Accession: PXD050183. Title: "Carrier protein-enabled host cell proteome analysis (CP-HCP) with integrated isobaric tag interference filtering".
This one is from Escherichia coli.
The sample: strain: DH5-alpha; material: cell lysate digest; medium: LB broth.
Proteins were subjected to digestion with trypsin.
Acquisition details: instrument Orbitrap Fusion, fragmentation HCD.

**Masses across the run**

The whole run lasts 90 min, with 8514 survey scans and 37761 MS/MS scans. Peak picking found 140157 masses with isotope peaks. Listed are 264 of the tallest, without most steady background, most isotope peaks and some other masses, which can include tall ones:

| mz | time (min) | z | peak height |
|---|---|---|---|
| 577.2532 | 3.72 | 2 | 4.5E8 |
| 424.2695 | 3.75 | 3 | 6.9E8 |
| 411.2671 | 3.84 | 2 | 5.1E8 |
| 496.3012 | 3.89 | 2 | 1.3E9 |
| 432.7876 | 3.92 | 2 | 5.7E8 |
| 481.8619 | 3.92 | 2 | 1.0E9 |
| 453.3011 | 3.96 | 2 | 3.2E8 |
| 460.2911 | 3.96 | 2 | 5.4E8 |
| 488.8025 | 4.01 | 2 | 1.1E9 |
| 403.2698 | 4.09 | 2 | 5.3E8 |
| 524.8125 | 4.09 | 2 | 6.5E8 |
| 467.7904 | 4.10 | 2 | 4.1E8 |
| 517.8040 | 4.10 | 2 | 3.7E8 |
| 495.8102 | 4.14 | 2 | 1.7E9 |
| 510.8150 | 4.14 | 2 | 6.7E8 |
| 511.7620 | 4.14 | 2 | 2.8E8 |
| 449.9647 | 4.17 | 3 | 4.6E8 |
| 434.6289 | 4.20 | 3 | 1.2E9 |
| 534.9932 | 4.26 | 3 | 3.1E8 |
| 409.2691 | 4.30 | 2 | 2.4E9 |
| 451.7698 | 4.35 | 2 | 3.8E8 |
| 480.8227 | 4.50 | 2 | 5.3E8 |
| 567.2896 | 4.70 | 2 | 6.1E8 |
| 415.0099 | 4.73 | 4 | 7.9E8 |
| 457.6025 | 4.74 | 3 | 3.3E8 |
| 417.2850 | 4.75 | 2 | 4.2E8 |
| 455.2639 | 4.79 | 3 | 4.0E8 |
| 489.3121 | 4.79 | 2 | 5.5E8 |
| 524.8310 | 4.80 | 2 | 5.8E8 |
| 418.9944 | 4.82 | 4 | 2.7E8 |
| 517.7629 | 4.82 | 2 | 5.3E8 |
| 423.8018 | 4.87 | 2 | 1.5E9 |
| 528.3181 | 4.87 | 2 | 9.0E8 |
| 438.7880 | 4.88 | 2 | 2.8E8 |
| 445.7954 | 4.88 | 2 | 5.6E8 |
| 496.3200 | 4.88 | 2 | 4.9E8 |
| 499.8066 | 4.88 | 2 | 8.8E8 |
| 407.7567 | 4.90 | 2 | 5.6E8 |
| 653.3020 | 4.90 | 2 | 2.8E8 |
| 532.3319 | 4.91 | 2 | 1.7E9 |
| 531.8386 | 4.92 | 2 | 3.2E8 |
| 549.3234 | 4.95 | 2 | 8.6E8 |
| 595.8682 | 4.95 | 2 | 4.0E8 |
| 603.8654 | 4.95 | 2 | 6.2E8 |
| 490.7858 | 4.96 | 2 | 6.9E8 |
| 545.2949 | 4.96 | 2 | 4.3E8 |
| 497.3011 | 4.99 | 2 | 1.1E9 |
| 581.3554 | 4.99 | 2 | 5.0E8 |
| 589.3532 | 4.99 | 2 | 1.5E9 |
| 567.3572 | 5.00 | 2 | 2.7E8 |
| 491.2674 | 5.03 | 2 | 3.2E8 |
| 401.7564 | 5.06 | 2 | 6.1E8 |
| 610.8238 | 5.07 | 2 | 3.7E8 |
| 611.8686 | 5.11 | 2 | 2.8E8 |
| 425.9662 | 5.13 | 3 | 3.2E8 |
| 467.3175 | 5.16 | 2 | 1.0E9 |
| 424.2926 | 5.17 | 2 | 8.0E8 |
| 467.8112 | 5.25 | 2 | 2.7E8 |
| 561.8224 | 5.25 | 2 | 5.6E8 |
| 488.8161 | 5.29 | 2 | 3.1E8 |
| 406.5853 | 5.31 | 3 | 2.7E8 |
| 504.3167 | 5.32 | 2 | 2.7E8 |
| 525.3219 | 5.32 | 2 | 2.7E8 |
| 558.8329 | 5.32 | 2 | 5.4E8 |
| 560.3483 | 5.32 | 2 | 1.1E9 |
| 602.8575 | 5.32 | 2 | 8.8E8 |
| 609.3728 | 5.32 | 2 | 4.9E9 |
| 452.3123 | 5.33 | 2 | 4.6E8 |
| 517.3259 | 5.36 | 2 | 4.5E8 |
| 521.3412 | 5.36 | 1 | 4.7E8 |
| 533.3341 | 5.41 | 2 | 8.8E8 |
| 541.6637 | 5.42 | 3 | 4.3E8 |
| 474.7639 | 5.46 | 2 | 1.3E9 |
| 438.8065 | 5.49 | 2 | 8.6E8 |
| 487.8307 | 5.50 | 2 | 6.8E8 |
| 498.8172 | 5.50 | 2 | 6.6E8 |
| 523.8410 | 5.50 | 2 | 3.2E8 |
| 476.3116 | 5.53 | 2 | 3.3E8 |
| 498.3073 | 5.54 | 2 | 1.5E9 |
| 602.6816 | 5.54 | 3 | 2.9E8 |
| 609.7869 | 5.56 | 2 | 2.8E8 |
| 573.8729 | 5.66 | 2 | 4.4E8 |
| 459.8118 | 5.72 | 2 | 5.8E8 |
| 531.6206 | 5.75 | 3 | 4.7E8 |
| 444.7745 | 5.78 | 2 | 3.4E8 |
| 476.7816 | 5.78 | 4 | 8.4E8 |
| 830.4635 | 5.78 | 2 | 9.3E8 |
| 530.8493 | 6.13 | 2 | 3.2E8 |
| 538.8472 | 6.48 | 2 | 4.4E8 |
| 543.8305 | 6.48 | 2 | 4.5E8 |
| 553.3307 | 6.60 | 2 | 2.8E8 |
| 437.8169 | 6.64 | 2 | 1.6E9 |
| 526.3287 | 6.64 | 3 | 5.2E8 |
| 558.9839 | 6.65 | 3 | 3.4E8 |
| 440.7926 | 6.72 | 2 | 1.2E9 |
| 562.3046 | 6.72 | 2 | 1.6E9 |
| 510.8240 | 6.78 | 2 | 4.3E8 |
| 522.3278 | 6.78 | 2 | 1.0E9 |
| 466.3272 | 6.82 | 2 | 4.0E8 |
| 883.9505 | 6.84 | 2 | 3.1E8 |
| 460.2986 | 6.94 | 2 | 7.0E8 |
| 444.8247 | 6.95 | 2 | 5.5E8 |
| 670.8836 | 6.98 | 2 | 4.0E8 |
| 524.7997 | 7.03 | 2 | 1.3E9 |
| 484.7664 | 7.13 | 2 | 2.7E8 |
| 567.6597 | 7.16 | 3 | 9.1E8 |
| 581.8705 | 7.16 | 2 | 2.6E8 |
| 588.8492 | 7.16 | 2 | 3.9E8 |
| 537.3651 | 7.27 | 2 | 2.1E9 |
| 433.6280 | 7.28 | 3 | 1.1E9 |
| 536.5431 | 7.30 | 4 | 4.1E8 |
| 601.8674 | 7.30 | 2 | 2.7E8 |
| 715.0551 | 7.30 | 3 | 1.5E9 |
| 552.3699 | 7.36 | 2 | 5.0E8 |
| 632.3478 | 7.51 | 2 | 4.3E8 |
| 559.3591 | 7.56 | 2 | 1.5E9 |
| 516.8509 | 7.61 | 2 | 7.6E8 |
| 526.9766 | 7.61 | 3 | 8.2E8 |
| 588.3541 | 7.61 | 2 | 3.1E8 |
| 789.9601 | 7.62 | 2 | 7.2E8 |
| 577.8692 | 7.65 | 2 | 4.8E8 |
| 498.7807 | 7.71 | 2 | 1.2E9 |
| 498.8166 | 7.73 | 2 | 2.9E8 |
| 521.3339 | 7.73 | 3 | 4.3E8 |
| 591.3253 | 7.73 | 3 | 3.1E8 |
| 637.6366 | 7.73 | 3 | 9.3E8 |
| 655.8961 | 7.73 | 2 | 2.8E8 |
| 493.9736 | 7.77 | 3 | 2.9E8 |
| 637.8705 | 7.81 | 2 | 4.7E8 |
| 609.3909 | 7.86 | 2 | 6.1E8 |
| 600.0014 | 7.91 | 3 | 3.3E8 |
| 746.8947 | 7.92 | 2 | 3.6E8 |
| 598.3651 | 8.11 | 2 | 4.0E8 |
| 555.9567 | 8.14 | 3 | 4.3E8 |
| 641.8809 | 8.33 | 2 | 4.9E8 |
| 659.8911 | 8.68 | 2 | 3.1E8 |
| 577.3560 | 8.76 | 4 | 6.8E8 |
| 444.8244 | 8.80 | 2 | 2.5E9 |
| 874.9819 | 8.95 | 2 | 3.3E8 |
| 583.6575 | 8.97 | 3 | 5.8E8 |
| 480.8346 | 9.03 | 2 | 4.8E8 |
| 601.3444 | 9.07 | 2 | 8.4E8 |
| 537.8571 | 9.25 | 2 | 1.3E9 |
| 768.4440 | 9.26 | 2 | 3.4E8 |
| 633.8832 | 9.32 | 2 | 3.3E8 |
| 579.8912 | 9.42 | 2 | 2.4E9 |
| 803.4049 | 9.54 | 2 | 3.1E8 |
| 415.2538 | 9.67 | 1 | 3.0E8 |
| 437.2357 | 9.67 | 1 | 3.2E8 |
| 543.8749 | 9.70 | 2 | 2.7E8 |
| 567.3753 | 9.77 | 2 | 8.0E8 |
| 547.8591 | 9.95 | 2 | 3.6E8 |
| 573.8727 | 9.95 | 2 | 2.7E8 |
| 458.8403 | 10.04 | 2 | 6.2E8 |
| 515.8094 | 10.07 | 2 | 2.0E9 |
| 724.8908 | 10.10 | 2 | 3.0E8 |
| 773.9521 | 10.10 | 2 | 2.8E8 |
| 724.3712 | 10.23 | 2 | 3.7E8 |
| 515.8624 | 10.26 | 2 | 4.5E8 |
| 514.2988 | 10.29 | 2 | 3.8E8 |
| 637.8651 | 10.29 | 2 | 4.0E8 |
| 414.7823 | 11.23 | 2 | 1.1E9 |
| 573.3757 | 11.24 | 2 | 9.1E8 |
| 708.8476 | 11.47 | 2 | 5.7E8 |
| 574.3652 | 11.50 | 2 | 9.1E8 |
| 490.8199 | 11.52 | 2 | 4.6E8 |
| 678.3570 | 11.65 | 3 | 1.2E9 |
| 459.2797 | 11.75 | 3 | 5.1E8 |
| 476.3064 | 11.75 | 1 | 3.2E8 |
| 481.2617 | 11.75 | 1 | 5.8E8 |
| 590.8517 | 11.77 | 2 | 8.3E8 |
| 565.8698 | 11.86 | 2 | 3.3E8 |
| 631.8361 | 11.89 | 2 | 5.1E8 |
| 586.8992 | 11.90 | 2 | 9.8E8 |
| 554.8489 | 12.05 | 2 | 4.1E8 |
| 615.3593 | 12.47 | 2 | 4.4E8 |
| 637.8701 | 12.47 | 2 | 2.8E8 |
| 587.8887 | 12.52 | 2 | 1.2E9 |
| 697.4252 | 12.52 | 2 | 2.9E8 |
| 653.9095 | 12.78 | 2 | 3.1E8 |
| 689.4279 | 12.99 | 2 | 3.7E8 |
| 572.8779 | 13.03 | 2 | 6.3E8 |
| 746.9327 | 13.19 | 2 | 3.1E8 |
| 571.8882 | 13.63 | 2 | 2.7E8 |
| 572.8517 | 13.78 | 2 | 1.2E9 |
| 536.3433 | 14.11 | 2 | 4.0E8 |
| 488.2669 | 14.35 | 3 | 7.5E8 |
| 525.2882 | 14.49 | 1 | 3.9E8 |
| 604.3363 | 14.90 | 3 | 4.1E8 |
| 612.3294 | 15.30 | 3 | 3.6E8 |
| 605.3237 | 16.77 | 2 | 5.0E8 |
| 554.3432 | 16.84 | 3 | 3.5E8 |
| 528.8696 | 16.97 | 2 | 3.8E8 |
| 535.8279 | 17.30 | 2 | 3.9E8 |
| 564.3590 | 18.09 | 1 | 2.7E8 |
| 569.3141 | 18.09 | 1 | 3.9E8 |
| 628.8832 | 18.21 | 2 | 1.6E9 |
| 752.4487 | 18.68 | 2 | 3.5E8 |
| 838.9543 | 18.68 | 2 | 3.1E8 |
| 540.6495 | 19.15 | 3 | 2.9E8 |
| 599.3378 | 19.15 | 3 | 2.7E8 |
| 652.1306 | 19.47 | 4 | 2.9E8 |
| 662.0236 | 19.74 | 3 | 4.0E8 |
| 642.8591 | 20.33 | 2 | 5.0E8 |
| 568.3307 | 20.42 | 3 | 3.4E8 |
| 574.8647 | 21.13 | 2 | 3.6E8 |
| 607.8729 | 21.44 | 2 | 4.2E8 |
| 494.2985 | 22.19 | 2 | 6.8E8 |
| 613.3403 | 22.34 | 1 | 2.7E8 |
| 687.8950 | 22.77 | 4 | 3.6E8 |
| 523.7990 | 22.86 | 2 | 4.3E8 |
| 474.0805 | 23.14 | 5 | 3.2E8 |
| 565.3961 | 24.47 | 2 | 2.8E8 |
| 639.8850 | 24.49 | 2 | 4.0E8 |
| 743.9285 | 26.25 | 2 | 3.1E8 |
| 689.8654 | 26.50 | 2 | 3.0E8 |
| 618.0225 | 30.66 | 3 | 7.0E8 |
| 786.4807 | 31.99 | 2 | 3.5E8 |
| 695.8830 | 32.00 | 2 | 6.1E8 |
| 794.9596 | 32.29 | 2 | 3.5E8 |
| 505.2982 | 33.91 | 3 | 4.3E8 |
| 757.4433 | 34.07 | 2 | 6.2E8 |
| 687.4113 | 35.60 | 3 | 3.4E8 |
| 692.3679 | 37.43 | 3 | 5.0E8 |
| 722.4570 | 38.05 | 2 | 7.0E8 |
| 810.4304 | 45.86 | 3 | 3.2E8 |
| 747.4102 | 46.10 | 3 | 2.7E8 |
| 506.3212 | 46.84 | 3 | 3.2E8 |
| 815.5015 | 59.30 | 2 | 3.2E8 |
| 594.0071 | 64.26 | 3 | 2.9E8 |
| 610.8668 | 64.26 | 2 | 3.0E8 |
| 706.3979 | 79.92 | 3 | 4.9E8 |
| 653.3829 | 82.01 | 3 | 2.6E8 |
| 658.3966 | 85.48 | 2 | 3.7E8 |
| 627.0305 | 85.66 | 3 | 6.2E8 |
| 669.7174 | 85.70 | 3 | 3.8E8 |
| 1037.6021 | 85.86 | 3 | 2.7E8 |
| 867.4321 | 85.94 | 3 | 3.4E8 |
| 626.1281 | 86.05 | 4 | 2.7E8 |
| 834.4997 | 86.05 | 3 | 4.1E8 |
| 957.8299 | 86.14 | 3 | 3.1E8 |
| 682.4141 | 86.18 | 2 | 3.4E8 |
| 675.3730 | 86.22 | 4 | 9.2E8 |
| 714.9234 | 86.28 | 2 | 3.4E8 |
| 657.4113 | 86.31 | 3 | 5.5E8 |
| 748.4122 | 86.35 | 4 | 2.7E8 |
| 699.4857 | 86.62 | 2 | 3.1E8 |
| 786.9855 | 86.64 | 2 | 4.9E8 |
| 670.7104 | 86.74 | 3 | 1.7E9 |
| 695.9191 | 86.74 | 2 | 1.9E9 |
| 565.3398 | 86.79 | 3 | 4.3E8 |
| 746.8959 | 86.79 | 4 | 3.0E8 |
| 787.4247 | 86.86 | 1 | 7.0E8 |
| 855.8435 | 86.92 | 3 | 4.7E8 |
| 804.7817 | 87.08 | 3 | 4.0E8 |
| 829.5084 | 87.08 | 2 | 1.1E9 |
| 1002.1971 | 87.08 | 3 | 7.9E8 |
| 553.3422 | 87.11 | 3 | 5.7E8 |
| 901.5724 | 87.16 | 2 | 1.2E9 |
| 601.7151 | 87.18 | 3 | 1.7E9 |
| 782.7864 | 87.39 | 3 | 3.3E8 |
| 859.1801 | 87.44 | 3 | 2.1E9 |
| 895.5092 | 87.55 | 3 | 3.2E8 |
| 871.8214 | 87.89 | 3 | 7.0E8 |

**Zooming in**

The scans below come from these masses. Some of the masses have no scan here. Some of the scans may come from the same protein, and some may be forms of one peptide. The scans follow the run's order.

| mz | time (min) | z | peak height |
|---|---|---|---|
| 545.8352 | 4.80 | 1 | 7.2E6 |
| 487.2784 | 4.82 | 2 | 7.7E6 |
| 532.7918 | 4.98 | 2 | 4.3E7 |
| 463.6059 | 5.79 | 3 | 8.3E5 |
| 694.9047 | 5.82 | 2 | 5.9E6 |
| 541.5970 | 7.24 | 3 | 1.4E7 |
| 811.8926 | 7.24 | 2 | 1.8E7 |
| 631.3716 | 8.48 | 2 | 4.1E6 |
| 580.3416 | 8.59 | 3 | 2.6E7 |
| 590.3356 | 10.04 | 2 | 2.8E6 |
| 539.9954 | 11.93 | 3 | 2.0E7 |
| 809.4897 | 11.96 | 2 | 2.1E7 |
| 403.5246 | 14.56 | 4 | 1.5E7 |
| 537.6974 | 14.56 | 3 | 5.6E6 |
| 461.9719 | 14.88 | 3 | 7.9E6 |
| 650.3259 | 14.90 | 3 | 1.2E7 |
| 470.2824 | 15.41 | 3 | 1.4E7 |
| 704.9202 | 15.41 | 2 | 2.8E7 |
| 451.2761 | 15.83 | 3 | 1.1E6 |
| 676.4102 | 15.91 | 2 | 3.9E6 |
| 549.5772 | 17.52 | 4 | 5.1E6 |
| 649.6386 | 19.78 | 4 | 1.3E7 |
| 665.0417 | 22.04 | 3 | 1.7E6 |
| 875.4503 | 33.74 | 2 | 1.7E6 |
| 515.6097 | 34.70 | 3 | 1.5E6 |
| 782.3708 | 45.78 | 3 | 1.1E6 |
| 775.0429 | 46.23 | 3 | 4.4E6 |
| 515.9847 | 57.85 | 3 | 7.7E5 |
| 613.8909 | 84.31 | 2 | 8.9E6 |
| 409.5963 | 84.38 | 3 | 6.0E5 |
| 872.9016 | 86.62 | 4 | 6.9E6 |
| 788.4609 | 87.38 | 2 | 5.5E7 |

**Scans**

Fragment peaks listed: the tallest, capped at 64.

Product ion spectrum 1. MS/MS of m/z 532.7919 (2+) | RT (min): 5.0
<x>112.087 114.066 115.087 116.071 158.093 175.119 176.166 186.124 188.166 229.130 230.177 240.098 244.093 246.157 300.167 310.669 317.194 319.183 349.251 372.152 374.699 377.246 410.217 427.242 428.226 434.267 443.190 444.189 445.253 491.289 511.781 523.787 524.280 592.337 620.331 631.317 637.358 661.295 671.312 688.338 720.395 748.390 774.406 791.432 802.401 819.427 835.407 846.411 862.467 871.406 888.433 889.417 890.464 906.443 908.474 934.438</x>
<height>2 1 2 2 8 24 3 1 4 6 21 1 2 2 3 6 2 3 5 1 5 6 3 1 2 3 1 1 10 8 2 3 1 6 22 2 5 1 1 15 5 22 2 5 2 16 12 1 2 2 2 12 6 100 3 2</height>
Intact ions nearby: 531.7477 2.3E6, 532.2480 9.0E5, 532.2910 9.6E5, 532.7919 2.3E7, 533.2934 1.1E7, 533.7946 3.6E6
Putative IDs:
* [TMT6plex]-FGGEQAAR | 0.99
Ion assignments:
175.119  y1
620.331  b4
748.390  b5
819.427  b6
688.338  y7
445.253  y4
491.289  b3
158.093  y1-NH3
377.246  b1
592.337  a4
229.130  y2-NH3
890.464  b7
791.432  a6
720.395  a5
349.251  a1
523.787  parent-H2O++
434.267  b2
300.167  y3-NH3
862.467  a7
317.194  y3
631.317  y6
246.157  y2
802.401  b6-NH3
428.226  y4-NH3
244.093  internal-GGE
112.087  imm. R-NH3
671.312  y7-NH3
524.280  parent-NH3++
372.152  internal-GGEQ
427.242  y4-H2O

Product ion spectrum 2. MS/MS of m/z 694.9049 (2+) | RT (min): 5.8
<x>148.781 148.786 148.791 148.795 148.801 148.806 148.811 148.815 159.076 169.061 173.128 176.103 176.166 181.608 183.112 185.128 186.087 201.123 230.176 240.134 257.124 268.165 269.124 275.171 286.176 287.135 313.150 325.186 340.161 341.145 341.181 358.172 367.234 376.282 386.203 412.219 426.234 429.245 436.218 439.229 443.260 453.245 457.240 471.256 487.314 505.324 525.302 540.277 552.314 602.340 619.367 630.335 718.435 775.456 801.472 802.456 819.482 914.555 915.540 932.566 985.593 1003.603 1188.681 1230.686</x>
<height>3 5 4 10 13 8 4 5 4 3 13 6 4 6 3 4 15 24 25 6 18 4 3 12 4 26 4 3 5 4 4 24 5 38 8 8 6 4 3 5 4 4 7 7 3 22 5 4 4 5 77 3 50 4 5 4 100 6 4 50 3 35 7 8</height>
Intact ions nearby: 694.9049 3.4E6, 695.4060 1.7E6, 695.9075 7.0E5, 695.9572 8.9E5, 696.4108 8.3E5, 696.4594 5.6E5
Putative IDs:
* VTGQALTVNEK[TMT6plex] | 0.99
Ion assignments:
819.482  y5
619.367  y3
718.435  y4
932.566  y6
376.282  y1
1003.603  y7
287.135  internal-TGQ
358.172  internal-TGQA
201.123  b2
505.324  y2
257.124  internal-GQA
186.087  internal-GQ
173.128  a2
386.203  b4
1188.681  y9
457.240  b5
240.134  b3-H2O
914.555  y6-H2O
602.340  y3-NH3
439.229  b5-H2O
801.472  y5-H2O
429.245  a5
286.176  internal-ALT
552.314  b6-H2O
159.076  internal-TG
268.165  internal-ALT-H2O
802.456  y5-NH3
185.128  internal-AL
915.540  y6-NH3
487.314  y2-H2O
183.112  b2-H2O
985.593  y7-H2O
269.124  internal-TGQ-H2O

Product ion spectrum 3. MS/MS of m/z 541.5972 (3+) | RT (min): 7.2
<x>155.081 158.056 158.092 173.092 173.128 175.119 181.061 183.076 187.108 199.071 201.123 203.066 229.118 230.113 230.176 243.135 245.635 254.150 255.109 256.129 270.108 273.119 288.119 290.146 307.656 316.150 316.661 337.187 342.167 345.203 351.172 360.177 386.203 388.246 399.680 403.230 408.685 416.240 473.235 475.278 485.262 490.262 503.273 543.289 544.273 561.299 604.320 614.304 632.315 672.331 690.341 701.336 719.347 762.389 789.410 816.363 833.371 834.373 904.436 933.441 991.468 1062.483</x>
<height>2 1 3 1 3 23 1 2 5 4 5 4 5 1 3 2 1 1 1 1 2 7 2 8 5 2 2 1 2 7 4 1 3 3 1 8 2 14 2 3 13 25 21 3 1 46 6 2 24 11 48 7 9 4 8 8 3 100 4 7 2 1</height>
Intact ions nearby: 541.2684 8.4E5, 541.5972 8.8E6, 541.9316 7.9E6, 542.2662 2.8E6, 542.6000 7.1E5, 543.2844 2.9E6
Putative IDs:
* [TMT6plex]-DASESDVEASLDR | 0.99
Ion assignments:
834.373  b6
690.341  y6
561.299  y5
490.262  y4
632.315  b4
175.119  y1
672.331  y6-H2O
719.347  b5
816.363  b6-H2O
789.410  y7
290.146  y2
403.230  y3
933.441  b7
273.119  y2-NH3
701.336  b5-H2O
201.123  internal-SL
229.118  internal-VE
203.066  internal-SD
904.436  y8
173.128  internal-SL-CO
386.203  y3-NH3
543.289  y5-H2O
158.092  y1-NH3
270.108  internal-ASE-H2O
614.304  b4-H2O
473.235  y4-NH3
991.468  y9
316.150  internal-SLD
288.119  internal-ASE
245.635  y4++
544.273  y5-NH3
1062.483  b8

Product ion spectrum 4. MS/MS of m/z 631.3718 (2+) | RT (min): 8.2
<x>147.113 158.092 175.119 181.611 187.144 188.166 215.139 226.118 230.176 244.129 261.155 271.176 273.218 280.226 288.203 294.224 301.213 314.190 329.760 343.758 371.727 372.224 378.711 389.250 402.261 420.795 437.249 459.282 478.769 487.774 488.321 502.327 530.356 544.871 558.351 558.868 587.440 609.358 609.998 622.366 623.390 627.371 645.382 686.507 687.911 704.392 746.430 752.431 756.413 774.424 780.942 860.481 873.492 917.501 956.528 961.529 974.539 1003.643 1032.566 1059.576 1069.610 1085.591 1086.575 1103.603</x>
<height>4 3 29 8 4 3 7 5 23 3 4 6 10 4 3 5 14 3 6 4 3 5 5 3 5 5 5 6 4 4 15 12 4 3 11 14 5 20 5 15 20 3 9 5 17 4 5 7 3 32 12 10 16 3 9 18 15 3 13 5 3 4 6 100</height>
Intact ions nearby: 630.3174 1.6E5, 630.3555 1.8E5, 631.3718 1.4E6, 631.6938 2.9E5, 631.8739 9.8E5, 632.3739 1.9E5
Putative IDs:
* [TMT6plex]-ATGVSEVTIR | 0.99
Ion assignments:
774.424  b6
175.119  y1
961.529  y9
873.492  b7
622.366  parent-H2O++
974.539  b8
488.321  y4
301.213  b1
558.351  b4
860.481  y8
645.382  b5
956.528  b8-H2O
459.282  b3
271.176  y2-NH3
402.261  b2
226.118  internal-GVS-H2O
746.430  a6
372.224  y3-NH3
704.392  y6
530.356  a4
244.129  internal-GVS
158.092  y1-NH3
288.203  y2
1069.610  b9-H2O
627.371  b5-H2O
756.413  b6-H2O
389.250  y3

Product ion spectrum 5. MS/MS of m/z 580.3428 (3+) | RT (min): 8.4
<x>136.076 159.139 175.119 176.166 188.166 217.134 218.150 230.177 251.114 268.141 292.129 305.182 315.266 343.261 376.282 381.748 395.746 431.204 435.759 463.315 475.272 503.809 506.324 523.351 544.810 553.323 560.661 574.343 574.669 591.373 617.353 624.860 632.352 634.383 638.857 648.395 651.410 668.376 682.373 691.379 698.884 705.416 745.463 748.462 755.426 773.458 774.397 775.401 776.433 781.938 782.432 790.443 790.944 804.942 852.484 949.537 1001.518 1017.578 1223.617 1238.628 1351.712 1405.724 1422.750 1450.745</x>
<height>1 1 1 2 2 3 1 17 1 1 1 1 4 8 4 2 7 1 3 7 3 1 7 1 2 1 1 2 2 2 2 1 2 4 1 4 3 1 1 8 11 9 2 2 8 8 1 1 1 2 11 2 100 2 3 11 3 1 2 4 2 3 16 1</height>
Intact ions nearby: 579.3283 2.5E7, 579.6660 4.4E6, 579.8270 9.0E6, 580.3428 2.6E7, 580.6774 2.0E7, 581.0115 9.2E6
Putative IDs:
* [TMT6plex]-IYQRPFGGQSK[TMT6plex] | 0.99
Ion assignments:
698.884  y10++
949.537  y7
705.416  y5
773.458  b4-NH3
343.261  b1
506.324  b2
463.315  y2
395.746  b4++
315.266  a1
376.282  y1
634.383  b3
648.395  y4
852.484  y6
475.272  y7++
435.759  b5-NH3++
574.343  parent-H2O+++
591.373  y3
574.669  parent-NH3+++
617.353  y9++
544.810  y8-NH3++
638.857  b9++
136.076  imm. Y
553.323  y8++
682.373  b10++
1017.578  b6-NH3

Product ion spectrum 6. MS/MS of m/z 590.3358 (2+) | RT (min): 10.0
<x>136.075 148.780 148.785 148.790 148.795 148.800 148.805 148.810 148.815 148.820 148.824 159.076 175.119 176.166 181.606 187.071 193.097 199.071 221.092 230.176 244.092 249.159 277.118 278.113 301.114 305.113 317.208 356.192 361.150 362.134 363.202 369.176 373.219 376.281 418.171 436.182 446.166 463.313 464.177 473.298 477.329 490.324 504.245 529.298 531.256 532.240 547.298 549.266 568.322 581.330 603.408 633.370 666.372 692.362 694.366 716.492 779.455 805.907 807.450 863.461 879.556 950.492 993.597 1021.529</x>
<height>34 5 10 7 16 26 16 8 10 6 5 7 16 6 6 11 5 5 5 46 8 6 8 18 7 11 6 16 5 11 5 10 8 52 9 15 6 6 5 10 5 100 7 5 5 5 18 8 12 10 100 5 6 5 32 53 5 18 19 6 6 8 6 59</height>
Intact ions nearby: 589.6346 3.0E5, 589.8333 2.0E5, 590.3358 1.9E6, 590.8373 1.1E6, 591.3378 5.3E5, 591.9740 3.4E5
Putative IDs:
* GEGGYLLNK[TMT6plex] | 0.99
Ion assignments:
603.408  y3
490.324  y2
716.492  y4
376.281  y1
136.075  imm. Y
278.113  internal-GGY
436.182  a5
187.071  b2
473.298  y2-NH3
581.330  parent-H2O++
244.092  b3
301.114  b4
159.076  a2
879.556  y5
446.166  b5-H2O
993.597  y7
193.097  internal-GY-CO
464.177  b5
221.092  internal-GY

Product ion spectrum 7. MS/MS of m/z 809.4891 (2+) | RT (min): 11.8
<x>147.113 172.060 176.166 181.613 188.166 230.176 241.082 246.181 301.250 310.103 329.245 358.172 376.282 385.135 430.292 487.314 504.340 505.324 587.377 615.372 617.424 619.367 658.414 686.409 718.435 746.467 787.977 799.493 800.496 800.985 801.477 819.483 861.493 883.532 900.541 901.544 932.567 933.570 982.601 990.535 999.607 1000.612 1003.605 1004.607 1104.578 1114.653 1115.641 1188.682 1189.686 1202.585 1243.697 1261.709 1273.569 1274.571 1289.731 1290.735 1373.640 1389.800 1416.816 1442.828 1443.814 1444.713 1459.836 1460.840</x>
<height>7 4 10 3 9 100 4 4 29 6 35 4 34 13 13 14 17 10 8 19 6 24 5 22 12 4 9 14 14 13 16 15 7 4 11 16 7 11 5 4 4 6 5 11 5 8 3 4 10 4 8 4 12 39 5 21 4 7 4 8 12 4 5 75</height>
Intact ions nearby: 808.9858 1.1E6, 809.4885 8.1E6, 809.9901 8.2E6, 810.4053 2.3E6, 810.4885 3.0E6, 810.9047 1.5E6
Relative to scan 2, the neutral mass is about 229.17 Da heavier. The peaks in common include scan 2's y1, y2, y3, y4, y5, y6, y7 and y9. Shifted by that mass: scan 2's b2 to 430.292, b4 to 615.372, b5 to 686.409.
Putative IDs:
* [TMT6plex]-VTGQALTVNEK[TMT6plex] | 0.99
Ion assignments:
329.245  b1
376.282  y1
301.250  a1
619.367  y3
686.409  b5
615.372  b4
801.477  y5-H2O
819.483  y5
487.314  b3
800.496  b6 isotope
799.493  b6
430.292  b2
800.985  parent-NH3++
718.435  y4
900.541  b7
505.324  y2
587.377  a4
1114.653  y8-NH3
932.567  y6
1003.605  y7
658.414  a5
1289.731  y10
999.607  b8
1188.682  y9

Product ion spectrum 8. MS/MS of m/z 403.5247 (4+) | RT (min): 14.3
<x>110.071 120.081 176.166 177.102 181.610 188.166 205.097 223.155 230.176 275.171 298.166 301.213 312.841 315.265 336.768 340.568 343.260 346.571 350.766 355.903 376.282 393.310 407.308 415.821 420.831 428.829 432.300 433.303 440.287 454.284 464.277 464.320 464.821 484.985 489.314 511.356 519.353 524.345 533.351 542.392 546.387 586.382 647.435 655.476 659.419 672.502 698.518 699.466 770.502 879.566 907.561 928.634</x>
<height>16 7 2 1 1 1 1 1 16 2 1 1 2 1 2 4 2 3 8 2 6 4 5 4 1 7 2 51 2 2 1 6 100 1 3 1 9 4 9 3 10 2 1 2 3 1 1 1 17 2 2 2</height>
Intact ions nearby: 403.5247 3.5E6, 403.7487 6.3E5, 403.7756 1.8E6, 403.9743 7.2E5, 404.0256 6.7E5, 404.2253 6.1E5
Putative IDs:
* [TMT6plex]-LK[TMT6plex]LDHLGK[TMT6plex] | 0.99
Ion assignments:
464.821  b4++
433.303  y2
110.071  imm. H
546.387  y3
533.351  b5++
350.766  b2++
376.282  y1
407.308  b3++
524.345  b5-H2O++
343.260  b1
355.903  b5+++
586.382  internal-K[TMT6plex]LD
928.634  b4
315.265  a1

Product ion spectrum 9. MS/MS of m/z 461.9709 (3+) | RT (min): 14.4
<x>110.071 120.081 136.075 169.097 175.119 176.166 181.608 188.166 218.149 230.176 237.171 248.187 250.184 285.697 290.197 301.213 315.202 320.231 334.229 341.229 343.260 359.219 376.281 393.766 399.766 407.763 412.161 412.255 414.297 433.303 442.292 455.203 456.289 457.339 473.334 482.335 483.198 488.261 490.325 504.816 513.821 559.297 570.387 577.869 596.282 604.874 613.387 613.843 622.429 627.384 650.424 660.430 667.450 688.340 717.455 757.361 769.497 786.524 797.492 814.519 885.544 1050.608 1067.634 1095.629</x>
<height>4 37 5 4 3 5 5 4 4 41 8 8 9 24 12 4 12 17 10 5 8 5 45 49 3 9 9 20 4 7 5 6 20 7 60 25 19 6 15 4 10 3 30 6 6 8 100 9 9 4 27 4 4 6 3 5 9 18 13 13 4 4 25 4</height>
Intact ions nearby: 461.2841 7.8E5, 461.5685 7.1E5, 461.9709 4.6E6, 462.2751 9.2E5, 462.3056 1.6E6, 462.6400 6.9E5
Putative IDs:
* [TMT6plex]-LRPAFPPK[TMT6plex] | 0.99
Ion assignments:
473.334  y2
376.281  y1
120.081  imm. F
570.387  y3
650.424  b4-NH3
482.335  b2-NH3
285.697  y3++
456.289  b6++
786.524  a5
814.519  b5
797.492  b5-NH3
290.197  b3-NH3++
334.229  b4++
407.763  b5++
250.184  b2++
237.171  y2++
343.260  b1
667.450  b4
885.544  y6
504.816  b7++
169.097  internal-PA
717.455  y4

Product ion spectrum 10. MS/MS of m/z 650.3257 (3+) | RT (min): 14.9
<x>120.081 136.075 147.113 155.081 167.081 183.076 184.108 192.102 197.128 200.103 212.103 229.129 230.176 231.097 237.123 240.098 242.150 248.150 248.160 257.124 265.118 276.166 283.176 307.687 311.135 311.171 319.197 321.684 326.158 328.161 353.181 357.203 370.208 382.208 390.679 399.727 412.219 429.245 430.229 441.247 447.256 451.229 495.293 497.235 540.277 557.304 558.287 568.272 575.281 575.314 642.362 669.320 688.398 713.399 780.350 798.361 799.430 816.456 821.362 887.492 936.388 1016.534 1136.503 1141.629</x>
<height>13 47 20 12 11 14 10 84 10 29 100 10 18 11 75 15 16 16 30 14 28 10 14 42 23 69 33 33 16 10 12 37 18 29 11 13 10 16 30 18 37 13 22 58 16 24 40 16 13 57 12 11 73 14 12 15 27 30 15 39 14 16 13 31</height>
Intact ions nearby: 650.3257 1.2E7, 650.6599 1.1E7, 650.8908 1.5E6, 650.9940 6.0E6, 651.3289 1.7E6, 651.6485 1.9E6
Putative IDs:
* [TMT6plex]-AHGFAVSLDSDDVETR with an M+1 precursor | 0.45
Ion assignments:
357.203  b5++
321.684  b4++
495.293  b3
441.247  b7-H2O++
248.150  b3++
821.362  y7
936.388  y8
713.399  b5
120.081  imm. F
1136.503  y10
642.362  b4
276.166  y2

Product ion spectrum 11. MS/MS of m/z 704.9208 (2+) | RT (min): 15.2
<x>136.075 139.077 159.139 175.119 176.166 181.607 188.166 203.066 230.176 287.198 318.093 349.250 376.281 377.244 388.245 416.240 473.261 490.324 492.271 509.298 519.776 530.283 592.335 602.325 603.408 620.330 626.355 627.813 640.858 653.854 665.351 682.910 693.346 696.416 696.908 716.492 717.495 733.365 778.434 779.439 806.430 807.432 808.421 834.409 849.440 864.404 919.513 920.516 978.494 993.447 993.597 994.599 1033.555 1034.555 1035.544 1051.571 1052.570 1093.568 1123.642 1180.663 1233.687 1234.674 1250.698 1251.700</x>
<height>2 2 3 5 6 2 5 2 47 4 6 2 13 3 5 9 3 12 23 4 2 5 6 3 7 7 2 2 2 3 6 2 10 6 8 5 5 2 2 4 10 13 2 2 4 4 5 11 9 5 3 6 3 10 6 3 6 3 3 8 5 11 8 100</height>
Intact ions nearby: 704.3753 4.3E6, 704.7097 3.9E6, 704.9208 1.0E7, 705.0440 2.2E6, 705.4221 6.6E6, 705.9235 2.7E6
Compared with scan 6, this peptide measures about 229.17 Da heavier. The peaks in common include that scan's y1, y2, y3, y4 and y7. Shifted by that mass: scan 6's b2 to 416.240, b3 to 473.261, b4 to 530.283, b5 to 693.346.
Putative IDs:
* [TMT6plex]-GEGGYLLNK[TMT6plex] | 0.99
Ion assignments:
376.281  y1
490.324  y2
806.430  b6
693.346  b5
416.240  b2
603.408  y3
665.351  a5
696.416  parent-NH3++
530.283  b4
388.245  a2
919.513  b7
716.492  y4
287.198  b1
473.261  b3
993.597  y7
1033.555  b8
778.434  a6
136.075  imm. Y

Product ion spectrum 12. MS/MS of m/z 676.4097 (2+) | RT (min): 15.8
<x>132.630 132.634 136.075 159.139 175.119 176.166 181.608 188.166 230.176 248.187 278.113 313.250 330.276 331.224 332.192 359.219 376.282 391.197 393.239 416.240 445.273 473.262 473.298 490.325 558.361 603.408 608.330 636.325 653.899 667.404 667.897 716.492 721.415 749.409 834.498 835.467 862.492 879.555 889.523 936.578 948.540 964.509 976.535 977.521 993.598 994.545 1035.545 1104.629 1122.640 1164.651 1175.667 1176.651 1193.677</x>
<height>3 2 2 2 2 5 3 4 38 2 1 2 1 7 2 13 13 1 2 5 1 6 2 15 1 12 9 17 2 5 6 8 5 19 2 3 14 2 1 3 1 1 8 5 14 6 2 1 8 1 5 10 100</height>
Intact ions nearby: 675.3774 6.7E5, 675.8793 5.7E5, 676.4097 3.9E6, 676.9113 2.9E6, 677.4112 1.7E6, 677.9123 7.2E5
Compared with scan 11, this peptide measures about 57.02 Da lighter. The peaks in common include that scan's y1, y2, y3, y4 and y7. Shifted by that mass: that scan's b2 to 359.219 (b1 here), b3 to 416.240 (b2 here), b4 to 473.262 (b3 here), b5 to 636.325 (b4 here), b6 to 749.409 (b5 here).
Putative IDs:
* [TMT6plex]-EGGYLLNK[TMT6plex] | 0.99
Ion assignments:
749.409  b5
636.325  b4
490.325  y2
862.492  b6
993.598  y7
359.219  b1
376.282  y1
603.408  y3
608.330  a4
976.535  b7
716.492  y4
331.224  a1
473.262  b3
667.897  parent-NH3++
721.415  a5
667.404  parent-H2O++
416.240  b2
936.578  y6
879.555  y5
136.075  imm. Y
473.298  y2-NH3
834.498  a6
445.273  a3
948.540  a7

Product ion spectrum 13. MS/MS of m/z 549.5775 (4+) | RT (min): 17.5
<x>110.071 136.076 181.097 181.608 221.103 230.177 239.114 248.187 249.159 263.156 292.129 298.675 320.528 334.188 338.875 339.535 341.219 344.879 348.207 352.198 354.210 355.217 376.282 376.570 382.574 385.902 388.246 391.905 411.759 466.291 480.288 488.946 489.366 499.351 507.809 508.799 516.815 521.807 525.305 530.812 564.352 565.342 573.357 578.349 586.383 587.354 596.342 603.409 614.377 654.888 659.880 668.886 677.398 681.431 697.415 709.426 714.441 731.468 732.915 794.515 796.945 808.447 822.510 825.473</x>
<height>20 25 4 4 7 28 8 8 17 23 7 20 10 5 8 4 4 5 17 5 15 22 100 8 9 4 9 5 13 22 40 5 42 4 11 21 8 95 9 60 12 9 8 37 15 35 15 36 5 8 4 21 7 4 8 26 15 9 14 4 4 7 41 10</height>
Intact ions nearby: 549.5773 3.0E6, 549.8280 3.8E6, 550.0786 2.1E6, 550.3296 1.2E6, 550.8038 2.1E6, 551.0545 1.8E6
Putative IDs:
* [TMT6plex]-TGHALLHTLYQQNLK[TMT6plex] | 0.99
Ion assignments:
376.282  y1
521.807  b8-H2O++
530.812  b8++
489.366  y2
822.510  b6
480.288  b7++
578.349  b9-H2O++
603.409  y3
587.354  b9++
709.426  b5
136.076  imm. Y
263.156  b3++
355.217  b5++
668.886  b10++
110.071  imm. H
298.675  b4++
596.342  b4
354.210  b8+++
586.383  y3-NH3
714.441  y4-NH3
732.915  b11++
411.759  b6++
320.528  b7+++
388.246  b2
525.305  b3
731.468  y4
239.114  internal-HT
292.129  internal-YQ
221.103  internal-HT-H2O
391.905  b9+++
488.946  b11+++
334.188  internal-LHT-H2O
352.198  internal-LHT
794.515  a6
681.431  a5
659.880  b10-H2O++
796.945  b12++

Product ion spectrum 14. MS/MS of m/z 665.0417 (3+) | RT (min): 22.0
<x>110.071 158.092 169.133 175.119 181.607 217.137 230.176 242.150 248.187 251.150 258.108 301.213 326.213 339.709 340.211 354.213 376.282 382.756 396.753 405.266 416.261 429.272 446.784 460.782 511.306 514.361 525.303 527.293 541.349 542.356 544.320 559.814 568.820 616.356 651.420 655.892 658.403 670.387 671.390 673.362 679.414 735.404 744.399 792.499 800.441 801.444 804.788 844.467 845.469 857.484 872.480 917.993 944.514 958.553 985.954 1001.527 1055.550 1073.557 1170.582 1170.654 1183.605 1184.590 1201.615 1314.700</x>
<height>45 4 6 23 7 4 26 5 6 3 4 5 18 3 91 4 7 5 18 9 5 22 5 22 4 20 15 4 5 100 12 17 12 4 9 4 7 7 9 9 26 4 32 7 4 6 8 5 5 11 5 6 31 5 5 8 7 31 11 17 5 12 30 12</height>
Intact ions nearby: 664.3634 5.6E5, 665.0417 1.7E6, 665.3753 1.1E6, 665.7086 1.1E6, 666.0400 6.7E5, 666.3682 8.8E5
Putative IDs:
* [TMT6plex]-AAGLHLQESIAEQGALR | 0.99
Ion assignments:
542.356  b4
340.211  b5++
110.071  imm. H
744.399  y7
1073.557  y10
944.514  y9
1201.615  y11
679.414  b5
175.119  y1
460.782  b7++
429.272  b3
396.753  b6++
559.814  b9-H2O++
525.303  b8++
1314.700  y12
568.820  b9++
1184.590  y11-NH3
544.320  y5
857.484  y8
651.420  a5
673.362  y6
792.499  b6
1055.550  y10-H2O
242.150  internal-LQ
301.213  b1
416.261  y4
844.467  b15-H2O++
1183.605  y11-H2O
158.092  y1-NH3
258.108  internal-QE
527.293  y5-NH3
616.356  b10-H2O++
251.150  internal-LH

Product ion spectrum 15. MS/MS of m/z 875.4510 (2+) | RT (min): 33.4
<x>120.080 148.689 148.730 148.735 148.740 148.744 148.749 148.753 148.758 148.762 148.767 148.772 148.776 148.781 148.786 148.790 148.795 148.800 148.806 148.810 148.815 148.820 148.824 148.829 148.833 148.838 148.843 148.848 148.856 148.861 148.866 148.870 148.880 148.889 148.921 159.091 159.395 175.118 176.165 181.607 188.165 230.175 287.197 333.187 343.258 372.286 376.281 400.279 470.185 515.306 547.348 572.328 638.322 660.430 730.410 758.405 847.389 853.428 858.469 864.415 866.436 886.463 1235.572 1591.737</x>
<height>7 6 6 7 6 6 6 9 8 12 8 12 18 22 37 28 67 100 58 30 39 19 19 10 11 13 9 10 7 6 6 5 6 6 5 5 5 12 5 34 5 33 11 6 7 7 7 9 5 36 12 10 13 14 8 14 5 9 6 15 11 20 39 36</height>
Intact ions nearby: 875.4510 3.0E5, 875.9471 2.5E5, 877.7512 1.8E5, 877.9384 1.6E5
Putative IDs:
* [TMT6plex]-GIDGWQPETGFTGR | 0.99
Ion assignments:
1235.572  y11
515.306  b3
886.463  b6
864.415  y8
758.405  b5
638.322  y6
175.118  y1
287.197  b1
866.436  parent-H2O++
572.328  b4
400.279  b2
730.410  a5
372.286  a2
120.080  imm. F
858.469  a6
333.187  y3
847.389  y8-NH3
159.091  imm. W

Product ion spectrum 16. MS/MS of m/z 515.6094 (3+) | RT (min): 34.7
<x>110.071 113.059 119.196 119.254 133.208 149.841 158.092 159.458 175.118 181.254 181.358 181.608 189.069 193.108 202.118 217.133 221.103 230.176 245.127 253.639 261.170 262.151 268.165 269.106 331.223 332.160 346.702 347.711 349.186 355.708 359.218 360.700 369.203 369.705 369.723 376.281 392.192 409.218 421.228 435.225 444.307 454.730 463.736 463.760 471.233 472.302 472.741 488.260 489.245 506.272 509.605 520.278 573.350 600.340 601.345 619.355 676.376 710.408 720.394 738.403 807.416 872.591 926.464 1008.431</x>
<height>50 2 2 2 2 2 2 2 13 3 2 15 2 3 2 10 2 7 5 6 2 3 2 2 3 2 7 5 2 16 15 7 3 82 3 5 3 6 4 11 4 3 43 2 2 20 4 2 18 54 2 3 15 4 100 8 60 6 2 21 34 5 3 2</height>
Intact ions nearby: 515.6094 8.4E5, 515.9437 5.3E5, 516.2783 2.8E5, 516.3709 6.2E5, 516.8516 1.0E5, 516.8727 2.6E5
Putative IDs:
* [TMT6plex]-ELEHMGLPFSR | 0.99
Ion assignments:
601.345  b3
369.705  b4++
676.376  y6
506.272  y4
110.071  imm. H
463.736  b6++
807.416  y7
738.403  b4
472.302  b2
489.245  y4-NH3
359.218  b1
573.350  a3
175.118  y1
435.225  b5++
619.355  y5
360.700  b4-H2O++
253.639  y4++
409.218  y3
710.408  a4
245.127  y2-NH3
472.741  y8++
444.307  a2
454.730  b6-H2O++
392.192  y3-NH3
262.151  y2
520.278  b7++
331.223  a1
926.464  b6
158.092  y1-NH3
720.394  b4-H2O
488.260  y4-H2O
189.069  internal-MG
509.605  parent-H2O+++
332.160  internal-PFS
269.106  internal-HM
268.165  internal-GLP

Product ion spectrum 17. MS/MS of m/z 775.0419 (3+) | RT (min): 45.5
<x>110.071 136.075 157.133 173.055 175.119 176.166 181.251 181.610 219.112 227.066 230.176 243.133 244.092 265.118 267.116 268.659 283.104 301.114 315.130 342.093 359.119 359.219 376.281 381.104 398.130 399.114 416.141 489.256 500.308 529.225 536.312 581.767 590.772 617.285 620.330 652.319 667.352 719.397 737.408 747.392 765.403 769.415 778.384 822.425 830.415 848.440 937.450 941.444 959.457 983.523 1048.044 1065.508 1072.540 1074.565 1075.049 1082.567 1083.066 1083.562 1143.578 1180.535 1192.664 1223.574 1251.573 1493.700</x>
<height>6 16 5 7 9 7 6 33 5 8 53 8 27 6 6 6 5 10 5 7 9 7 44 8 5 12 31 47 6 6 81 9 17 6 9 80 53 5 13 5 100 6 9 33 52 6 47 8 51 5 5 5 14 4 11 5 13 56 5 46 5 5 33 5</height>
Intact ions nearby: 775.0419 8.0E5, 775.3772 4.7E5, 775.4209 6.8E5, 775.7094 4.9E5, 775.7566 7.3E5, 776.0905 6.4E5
Putative IDs:
* [TMT6plex]-GSDYIGDQDAIEYMC[Carbamidomethyl]K[TMT6plex] | 0.99
Ion assignments:
765.403  b5
536.312  y2
652.319  b4
667.352  y3
830.415  y4
959.457  y5
489.256  b3
937.450  b7
1180.535  b9
376.281  y1
822.425  b6
1251.573  b10
416.141  internal-GDQD
244.092  internal-DQ
136.075  imm. Y
1072.540  y6
737.408  a5
301.114  internal-GDQ
359.119  internal-DQD
941.444  y5-H2O
243.133  internal-IE
173.055  internal-GD
268.659  y2++
1223.574  a10
1143.578  y7
747.392  b5-H2O
1493.700  b12
315.130  internal-QDA
1065.508  b8

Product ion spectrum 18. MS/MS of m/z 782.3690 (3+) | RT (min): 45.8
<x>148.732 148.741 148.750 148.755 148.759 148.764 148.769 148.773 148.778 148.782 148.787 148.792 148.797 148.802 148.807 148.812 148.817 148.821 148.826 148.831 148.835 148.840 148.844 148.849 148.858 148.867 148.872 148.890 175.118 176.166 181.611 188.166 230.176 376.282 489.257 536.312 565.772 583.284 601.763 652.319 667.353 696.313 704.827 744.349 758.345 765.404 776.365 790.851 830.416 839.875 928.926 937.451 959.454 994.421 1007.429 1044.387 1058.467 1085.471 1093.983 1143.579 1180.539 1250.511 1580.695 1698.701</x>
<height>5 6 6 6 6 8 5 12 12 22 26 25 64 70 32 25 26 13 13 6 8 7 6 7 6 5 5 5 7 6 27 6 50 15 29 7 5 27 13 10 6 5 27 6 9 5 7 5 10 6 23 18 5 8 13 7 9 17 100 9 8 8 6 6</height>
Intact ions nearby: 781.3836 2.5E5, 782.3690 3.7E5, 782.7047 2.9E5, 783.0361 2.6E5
Putative IDs: no peptide assigned

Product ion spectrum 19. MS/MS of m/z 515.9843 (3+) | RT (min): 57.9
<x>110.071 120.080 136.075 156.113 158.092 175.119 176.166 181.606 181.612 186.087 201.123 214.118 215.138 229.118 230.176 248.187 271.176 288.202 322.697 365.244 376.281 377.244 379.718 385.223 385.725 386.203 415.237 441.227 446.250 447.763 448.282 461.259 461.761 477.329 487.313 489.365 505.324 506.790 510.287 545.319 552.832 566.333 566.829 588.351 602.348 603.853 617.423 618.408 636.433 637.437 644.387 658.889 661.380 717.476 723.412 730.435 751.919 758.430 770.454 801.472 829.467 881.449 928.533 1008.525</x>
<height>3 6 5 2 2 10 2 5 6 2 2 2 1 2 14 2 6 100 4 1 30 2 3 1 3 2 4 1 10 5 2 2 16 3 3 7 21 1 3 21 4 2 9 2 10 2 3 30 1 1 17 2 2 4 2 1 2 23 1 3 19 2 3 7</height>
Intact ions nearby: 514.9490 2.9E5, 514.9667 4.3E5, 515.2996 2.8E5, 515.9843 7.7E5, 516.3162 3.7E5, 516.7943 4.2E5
Putative IDs:
* [TMT6plex]-TDVVNAVLEK[TMT6plex] | 0.99
Ion assignments:
618.408  y3
376.281  y1
758.430  b5
505.324  y2
545.319  b3
829.467  b6
644.387  b4
446.250  b2
717.476  y4
487.313  y2-H2O
928.533  b7
801.472  a6
730.435  a5

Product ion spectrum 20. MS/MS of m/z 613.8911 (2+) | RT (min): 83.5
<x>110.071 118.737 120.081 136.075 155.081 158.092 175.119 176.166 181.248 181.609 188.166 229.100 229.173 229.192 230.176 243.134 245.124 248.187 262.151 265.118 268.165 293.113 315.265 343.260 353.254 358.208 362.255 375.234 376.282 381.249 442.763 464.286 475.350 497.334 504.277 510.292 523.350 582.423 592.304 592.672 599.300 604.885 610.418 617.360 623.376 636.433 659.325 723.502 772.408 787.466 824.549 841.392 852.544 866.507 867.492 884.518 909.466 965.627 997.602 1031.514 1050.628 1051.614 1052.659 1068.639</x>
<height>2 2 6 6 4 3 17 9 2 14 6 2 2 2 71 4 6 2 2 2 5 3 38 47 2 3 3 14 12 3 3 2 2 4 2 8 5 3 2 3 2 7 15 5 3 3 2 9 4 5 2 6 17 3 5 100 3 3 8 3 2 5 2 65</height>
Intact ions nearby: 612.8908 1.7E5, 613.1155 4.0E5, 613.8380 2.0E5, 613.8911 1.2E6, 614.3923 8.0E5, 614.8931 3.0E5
Putative IDs:
* [TMT6plex]-LPGILELSR | 0.99
Ion assignments:
884.518  y8
852.544  b6
175.119  y1
610.418  b4
375.234  y3
723.502  b5
510.292  internal-PGILE
604.885  parent-H2O++
245.124  y2-NH3
787.466  y7
867.492  y8-NH3
268.165  internal-PGI
617.360  y5
497.334  b3
243.134  internal-LE
155.081  internal-PG
381.249  internal-PGIL
158.092  y1-NH3
965.627  b7
866.507  y8-H2O
623.376  internal-PGILEL
358.208  y3-NH3
442.763  y8++
824.549  a6
262.151  y2
1052.659  b8
504.277  y4

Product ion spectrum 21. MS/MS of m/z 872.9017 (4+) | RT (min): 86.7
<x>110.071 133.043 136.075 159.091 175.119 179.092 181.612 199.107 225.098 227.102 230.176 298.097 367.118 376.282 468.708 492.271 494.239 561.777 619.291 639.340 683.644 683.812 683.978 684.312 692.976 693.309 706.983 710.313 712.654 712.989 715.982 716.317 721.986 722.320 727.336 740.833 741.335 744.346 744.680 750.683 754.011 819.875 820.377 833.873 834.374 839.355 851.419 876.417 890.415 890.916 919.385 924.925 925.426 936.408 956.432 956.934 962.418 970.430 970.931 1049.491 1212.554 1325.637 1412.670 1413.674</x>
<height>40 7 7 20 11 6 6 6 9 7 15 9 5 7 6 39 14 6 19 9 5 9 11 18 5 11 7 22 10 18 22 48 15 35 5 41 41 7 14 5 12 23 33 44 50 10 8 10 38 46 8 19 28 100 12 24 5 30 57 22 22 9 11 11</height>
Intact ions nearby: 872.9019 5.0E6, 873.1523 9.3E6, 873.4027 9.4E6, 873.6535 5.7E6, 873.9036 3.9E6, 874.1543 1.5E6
Putative IDs:
* [TMT6plex]-FDFPDRDDENWLC[Carbamidomethyl]HSLYLPESESMTR | 0.99
Ion assignments:
936.408  y8
970.931  b13++ isotope
834.374  b11++ isotope
890.916  b12++ isotope
833.873  b11++
741.335  b10++ isotope
740.833  b10++
110.071  imm. H
492.271  b2
890.415  b12++
722.320  b15+++ isotope
970.430  b13++
710.313  y6
1049.491  y9
1212.554  y10
159.091  imm. W
619.291  b8++
721.986  b15+++
494.239  y4
693.309  b14+++ isotope
175.119  y1
1413.674  y12 isotope
1412.670  y12
839.355  y7
1325.637  y11
639.340  b3
298.097  internal-C[Carbamidomethyl]H
225.098  internal-HS
683.812  b9++
851.419  b5
919.385  y8-NH3
136.075  imm. Y
227.102  internal-PE
133.043  imm. C(cam)
561.777  b7++
199.107  internal-PE-CO
468.708  y8++
692.976  b14+++

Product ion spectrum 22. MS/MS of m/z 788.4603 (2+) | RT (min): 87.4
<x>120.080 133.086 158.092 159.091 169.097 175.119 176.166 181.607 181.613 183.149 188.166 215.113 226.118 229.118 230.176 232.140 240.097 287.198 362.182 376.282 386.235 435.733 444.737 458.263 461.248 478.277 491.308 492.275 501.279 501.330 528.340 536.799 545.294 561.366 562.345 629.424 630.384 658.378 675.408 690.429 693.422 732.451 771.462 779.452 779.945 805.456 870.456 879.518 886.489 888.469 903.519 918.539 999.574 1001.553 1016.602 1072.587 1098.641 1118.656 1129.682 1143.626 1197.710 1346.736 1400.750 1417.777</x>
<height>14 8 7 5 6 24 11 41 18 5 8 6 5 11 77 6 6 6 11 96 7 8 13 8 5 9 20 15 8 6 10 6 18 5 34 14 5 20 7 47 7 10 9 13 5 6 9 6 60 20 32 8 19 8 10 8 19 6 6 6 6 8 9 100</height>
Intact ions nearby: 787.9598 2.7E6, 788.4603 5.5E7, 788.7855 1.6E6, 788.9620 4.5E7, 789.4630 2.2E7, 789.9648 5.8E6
Putative IDs:
* [TMT6plex]-GGNSLLDLVVFGR | 0.99
Ion assignments:
886.489  b7
690.429  y6
175.119  y1
658.378  b5
999.574  b8
1098.641  b9
545.294  b4
120.080  imm. F
779.452  parent-H2O++
362.182  y3-NH3
771.462  b6
478.277  y4
458.263  b3
918.539  y8
158.092  y1-NH3
215.113  y2-NH3
1118.656  y10
1197.710  b10
805.456  y7
232.140  y2
630.384  a5
461.248  y4-NH3
779.945  parent-NH3++

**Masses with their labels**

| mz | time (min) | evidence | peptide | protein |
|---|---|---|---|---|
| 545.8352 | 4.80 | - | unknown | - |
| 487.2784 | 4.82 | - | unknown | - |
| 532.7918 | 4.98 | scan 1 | [TMT6plex]-FGGEQAAR | sdhA |
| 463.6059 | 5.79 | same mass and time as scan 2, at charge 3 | VTGQALTVNEK[TMT6plex] | sdhA |
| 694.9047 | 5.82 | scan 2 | VTGQALTVNEK[TMT6plex] | sdhA |
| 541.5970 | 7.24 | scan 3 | [TMT6plex]-DASESDVEASLDR | sdhA |
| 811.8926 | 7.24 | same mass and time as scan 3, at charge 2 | [TMT6plex]-DASESDVEASLDR | sdhA |
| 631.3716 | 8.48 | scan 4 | [TMT6plex]-ATGVSEVTIR | yciT |
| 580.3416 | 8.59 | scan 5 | [TMT6plex]-IYQRPFGGQSK[TMT6plex] | sdhA |
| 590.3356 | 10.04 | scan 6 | GEGGYLLNK[TMT6plex] | sdhA |
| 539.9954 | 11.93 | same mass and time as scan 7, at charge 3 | [TMT6plex]-VTGQALTVNEK[TMT6plex] | sdhA |
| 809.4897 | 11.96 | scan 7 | [TMT6plex]-VTGQALTVNEK[TMT6plex] | sdhA |
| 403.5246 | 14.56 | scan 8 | [TMT6plex]-LK[TMT6plex]LDHLGK[TMT6plex] | sdhA |
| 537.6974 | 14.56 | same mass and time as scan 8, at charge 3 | [TMT6plex]-LK[TMT6plex]LDHLGK[TMT6plex] | sdhA |
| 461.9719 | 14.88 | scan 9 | [TMT6plex]-LRPAFPPK[TMT6plex] | sdhA |
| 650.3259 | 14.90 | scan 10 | [TMT6plex]-AHGFAVSLDSDDVETR with an M+1 precursor (only a guess) | yciT, if the peptide is right |
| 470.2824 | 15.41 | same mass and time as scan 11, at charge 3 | [TMT6plex]-GEGGYLLNK[TMT6plex] | sdhA |
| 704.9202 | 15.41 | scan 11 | [TMT6plex]-GEGGYLLNK[TMT6plex] | sdhA |
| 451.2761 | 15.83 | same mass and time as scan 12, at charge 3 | [TMT6plex]-EGGYLLNK[TMT6plex] | sdhA |
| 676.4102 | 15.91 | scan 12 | [TMT6plex]-EGGYLLNK[TMT6plex] | sdhA |
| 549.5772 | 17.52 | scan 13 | [TMT6plex]-TGHALLHTLYQQNLK[TMT6plex] | sdhA |
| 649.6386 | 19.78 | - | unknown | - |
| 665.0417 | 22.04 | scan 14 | [TMT6plex]-AAGLHLQESIAEQGALR | sdhA |
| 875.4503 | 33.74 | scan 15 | [TMT6plex]-GIDGWQPETGFTGR | yciT |
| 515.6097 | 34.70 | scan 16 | [TMT6plex]-ELEHMGLPFSR | sdhA |
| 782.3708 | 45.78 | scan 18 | unknown | - |
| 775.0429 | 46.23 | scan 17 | [TMT6plex]-GSDYIGDQDAIEYMC[Carbamidomethyl]K[TMT6plex] | sdhA |
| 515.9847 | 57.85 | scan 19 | [TMT6plex]-TDVVNAVLEK[TMT6plex] | yciT |
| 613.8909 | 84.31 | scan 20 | [TMT6plex]-LPGILELSR | sdhA |
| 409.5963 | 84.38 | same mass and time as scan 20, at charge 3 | [TMT6plex]-LPGILELSR | sdhA |
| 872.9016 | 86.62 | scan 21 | [TMT6plex]-FDFPDRDDENWLC[Carbamidomethyl]HSLYLPESESMTR | sdhA |
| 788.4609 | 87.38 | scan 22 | [TMT6plex]-GGNSLLDLVVFGR | sdhA |

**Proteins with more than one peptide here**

- Scans 1, 2, 3, 5, 6, 7, 8, 9, 11, 12, 13, 14, 16, 17, 20, 21 and 22: 15 peptides of Succinate dehydrogenase flavoprotein subunit (sdhA, P0AC43). These scans cover residues 75-90, 98-108, 114-124, 126-133, 141-155, 259-267, 313-320, 327-335, 364-374, 401-443, 543-568 and 577-584 of its 588 residues.
- Scans 4, 15 and 19: 3 peptides of Uncharacterized HTH-type transcriptional regulator YciT (yciT, P76034). These scans cover residues 26-35, 166-179 and 184-193 of its 249 residues. Scan 10 may belong here too.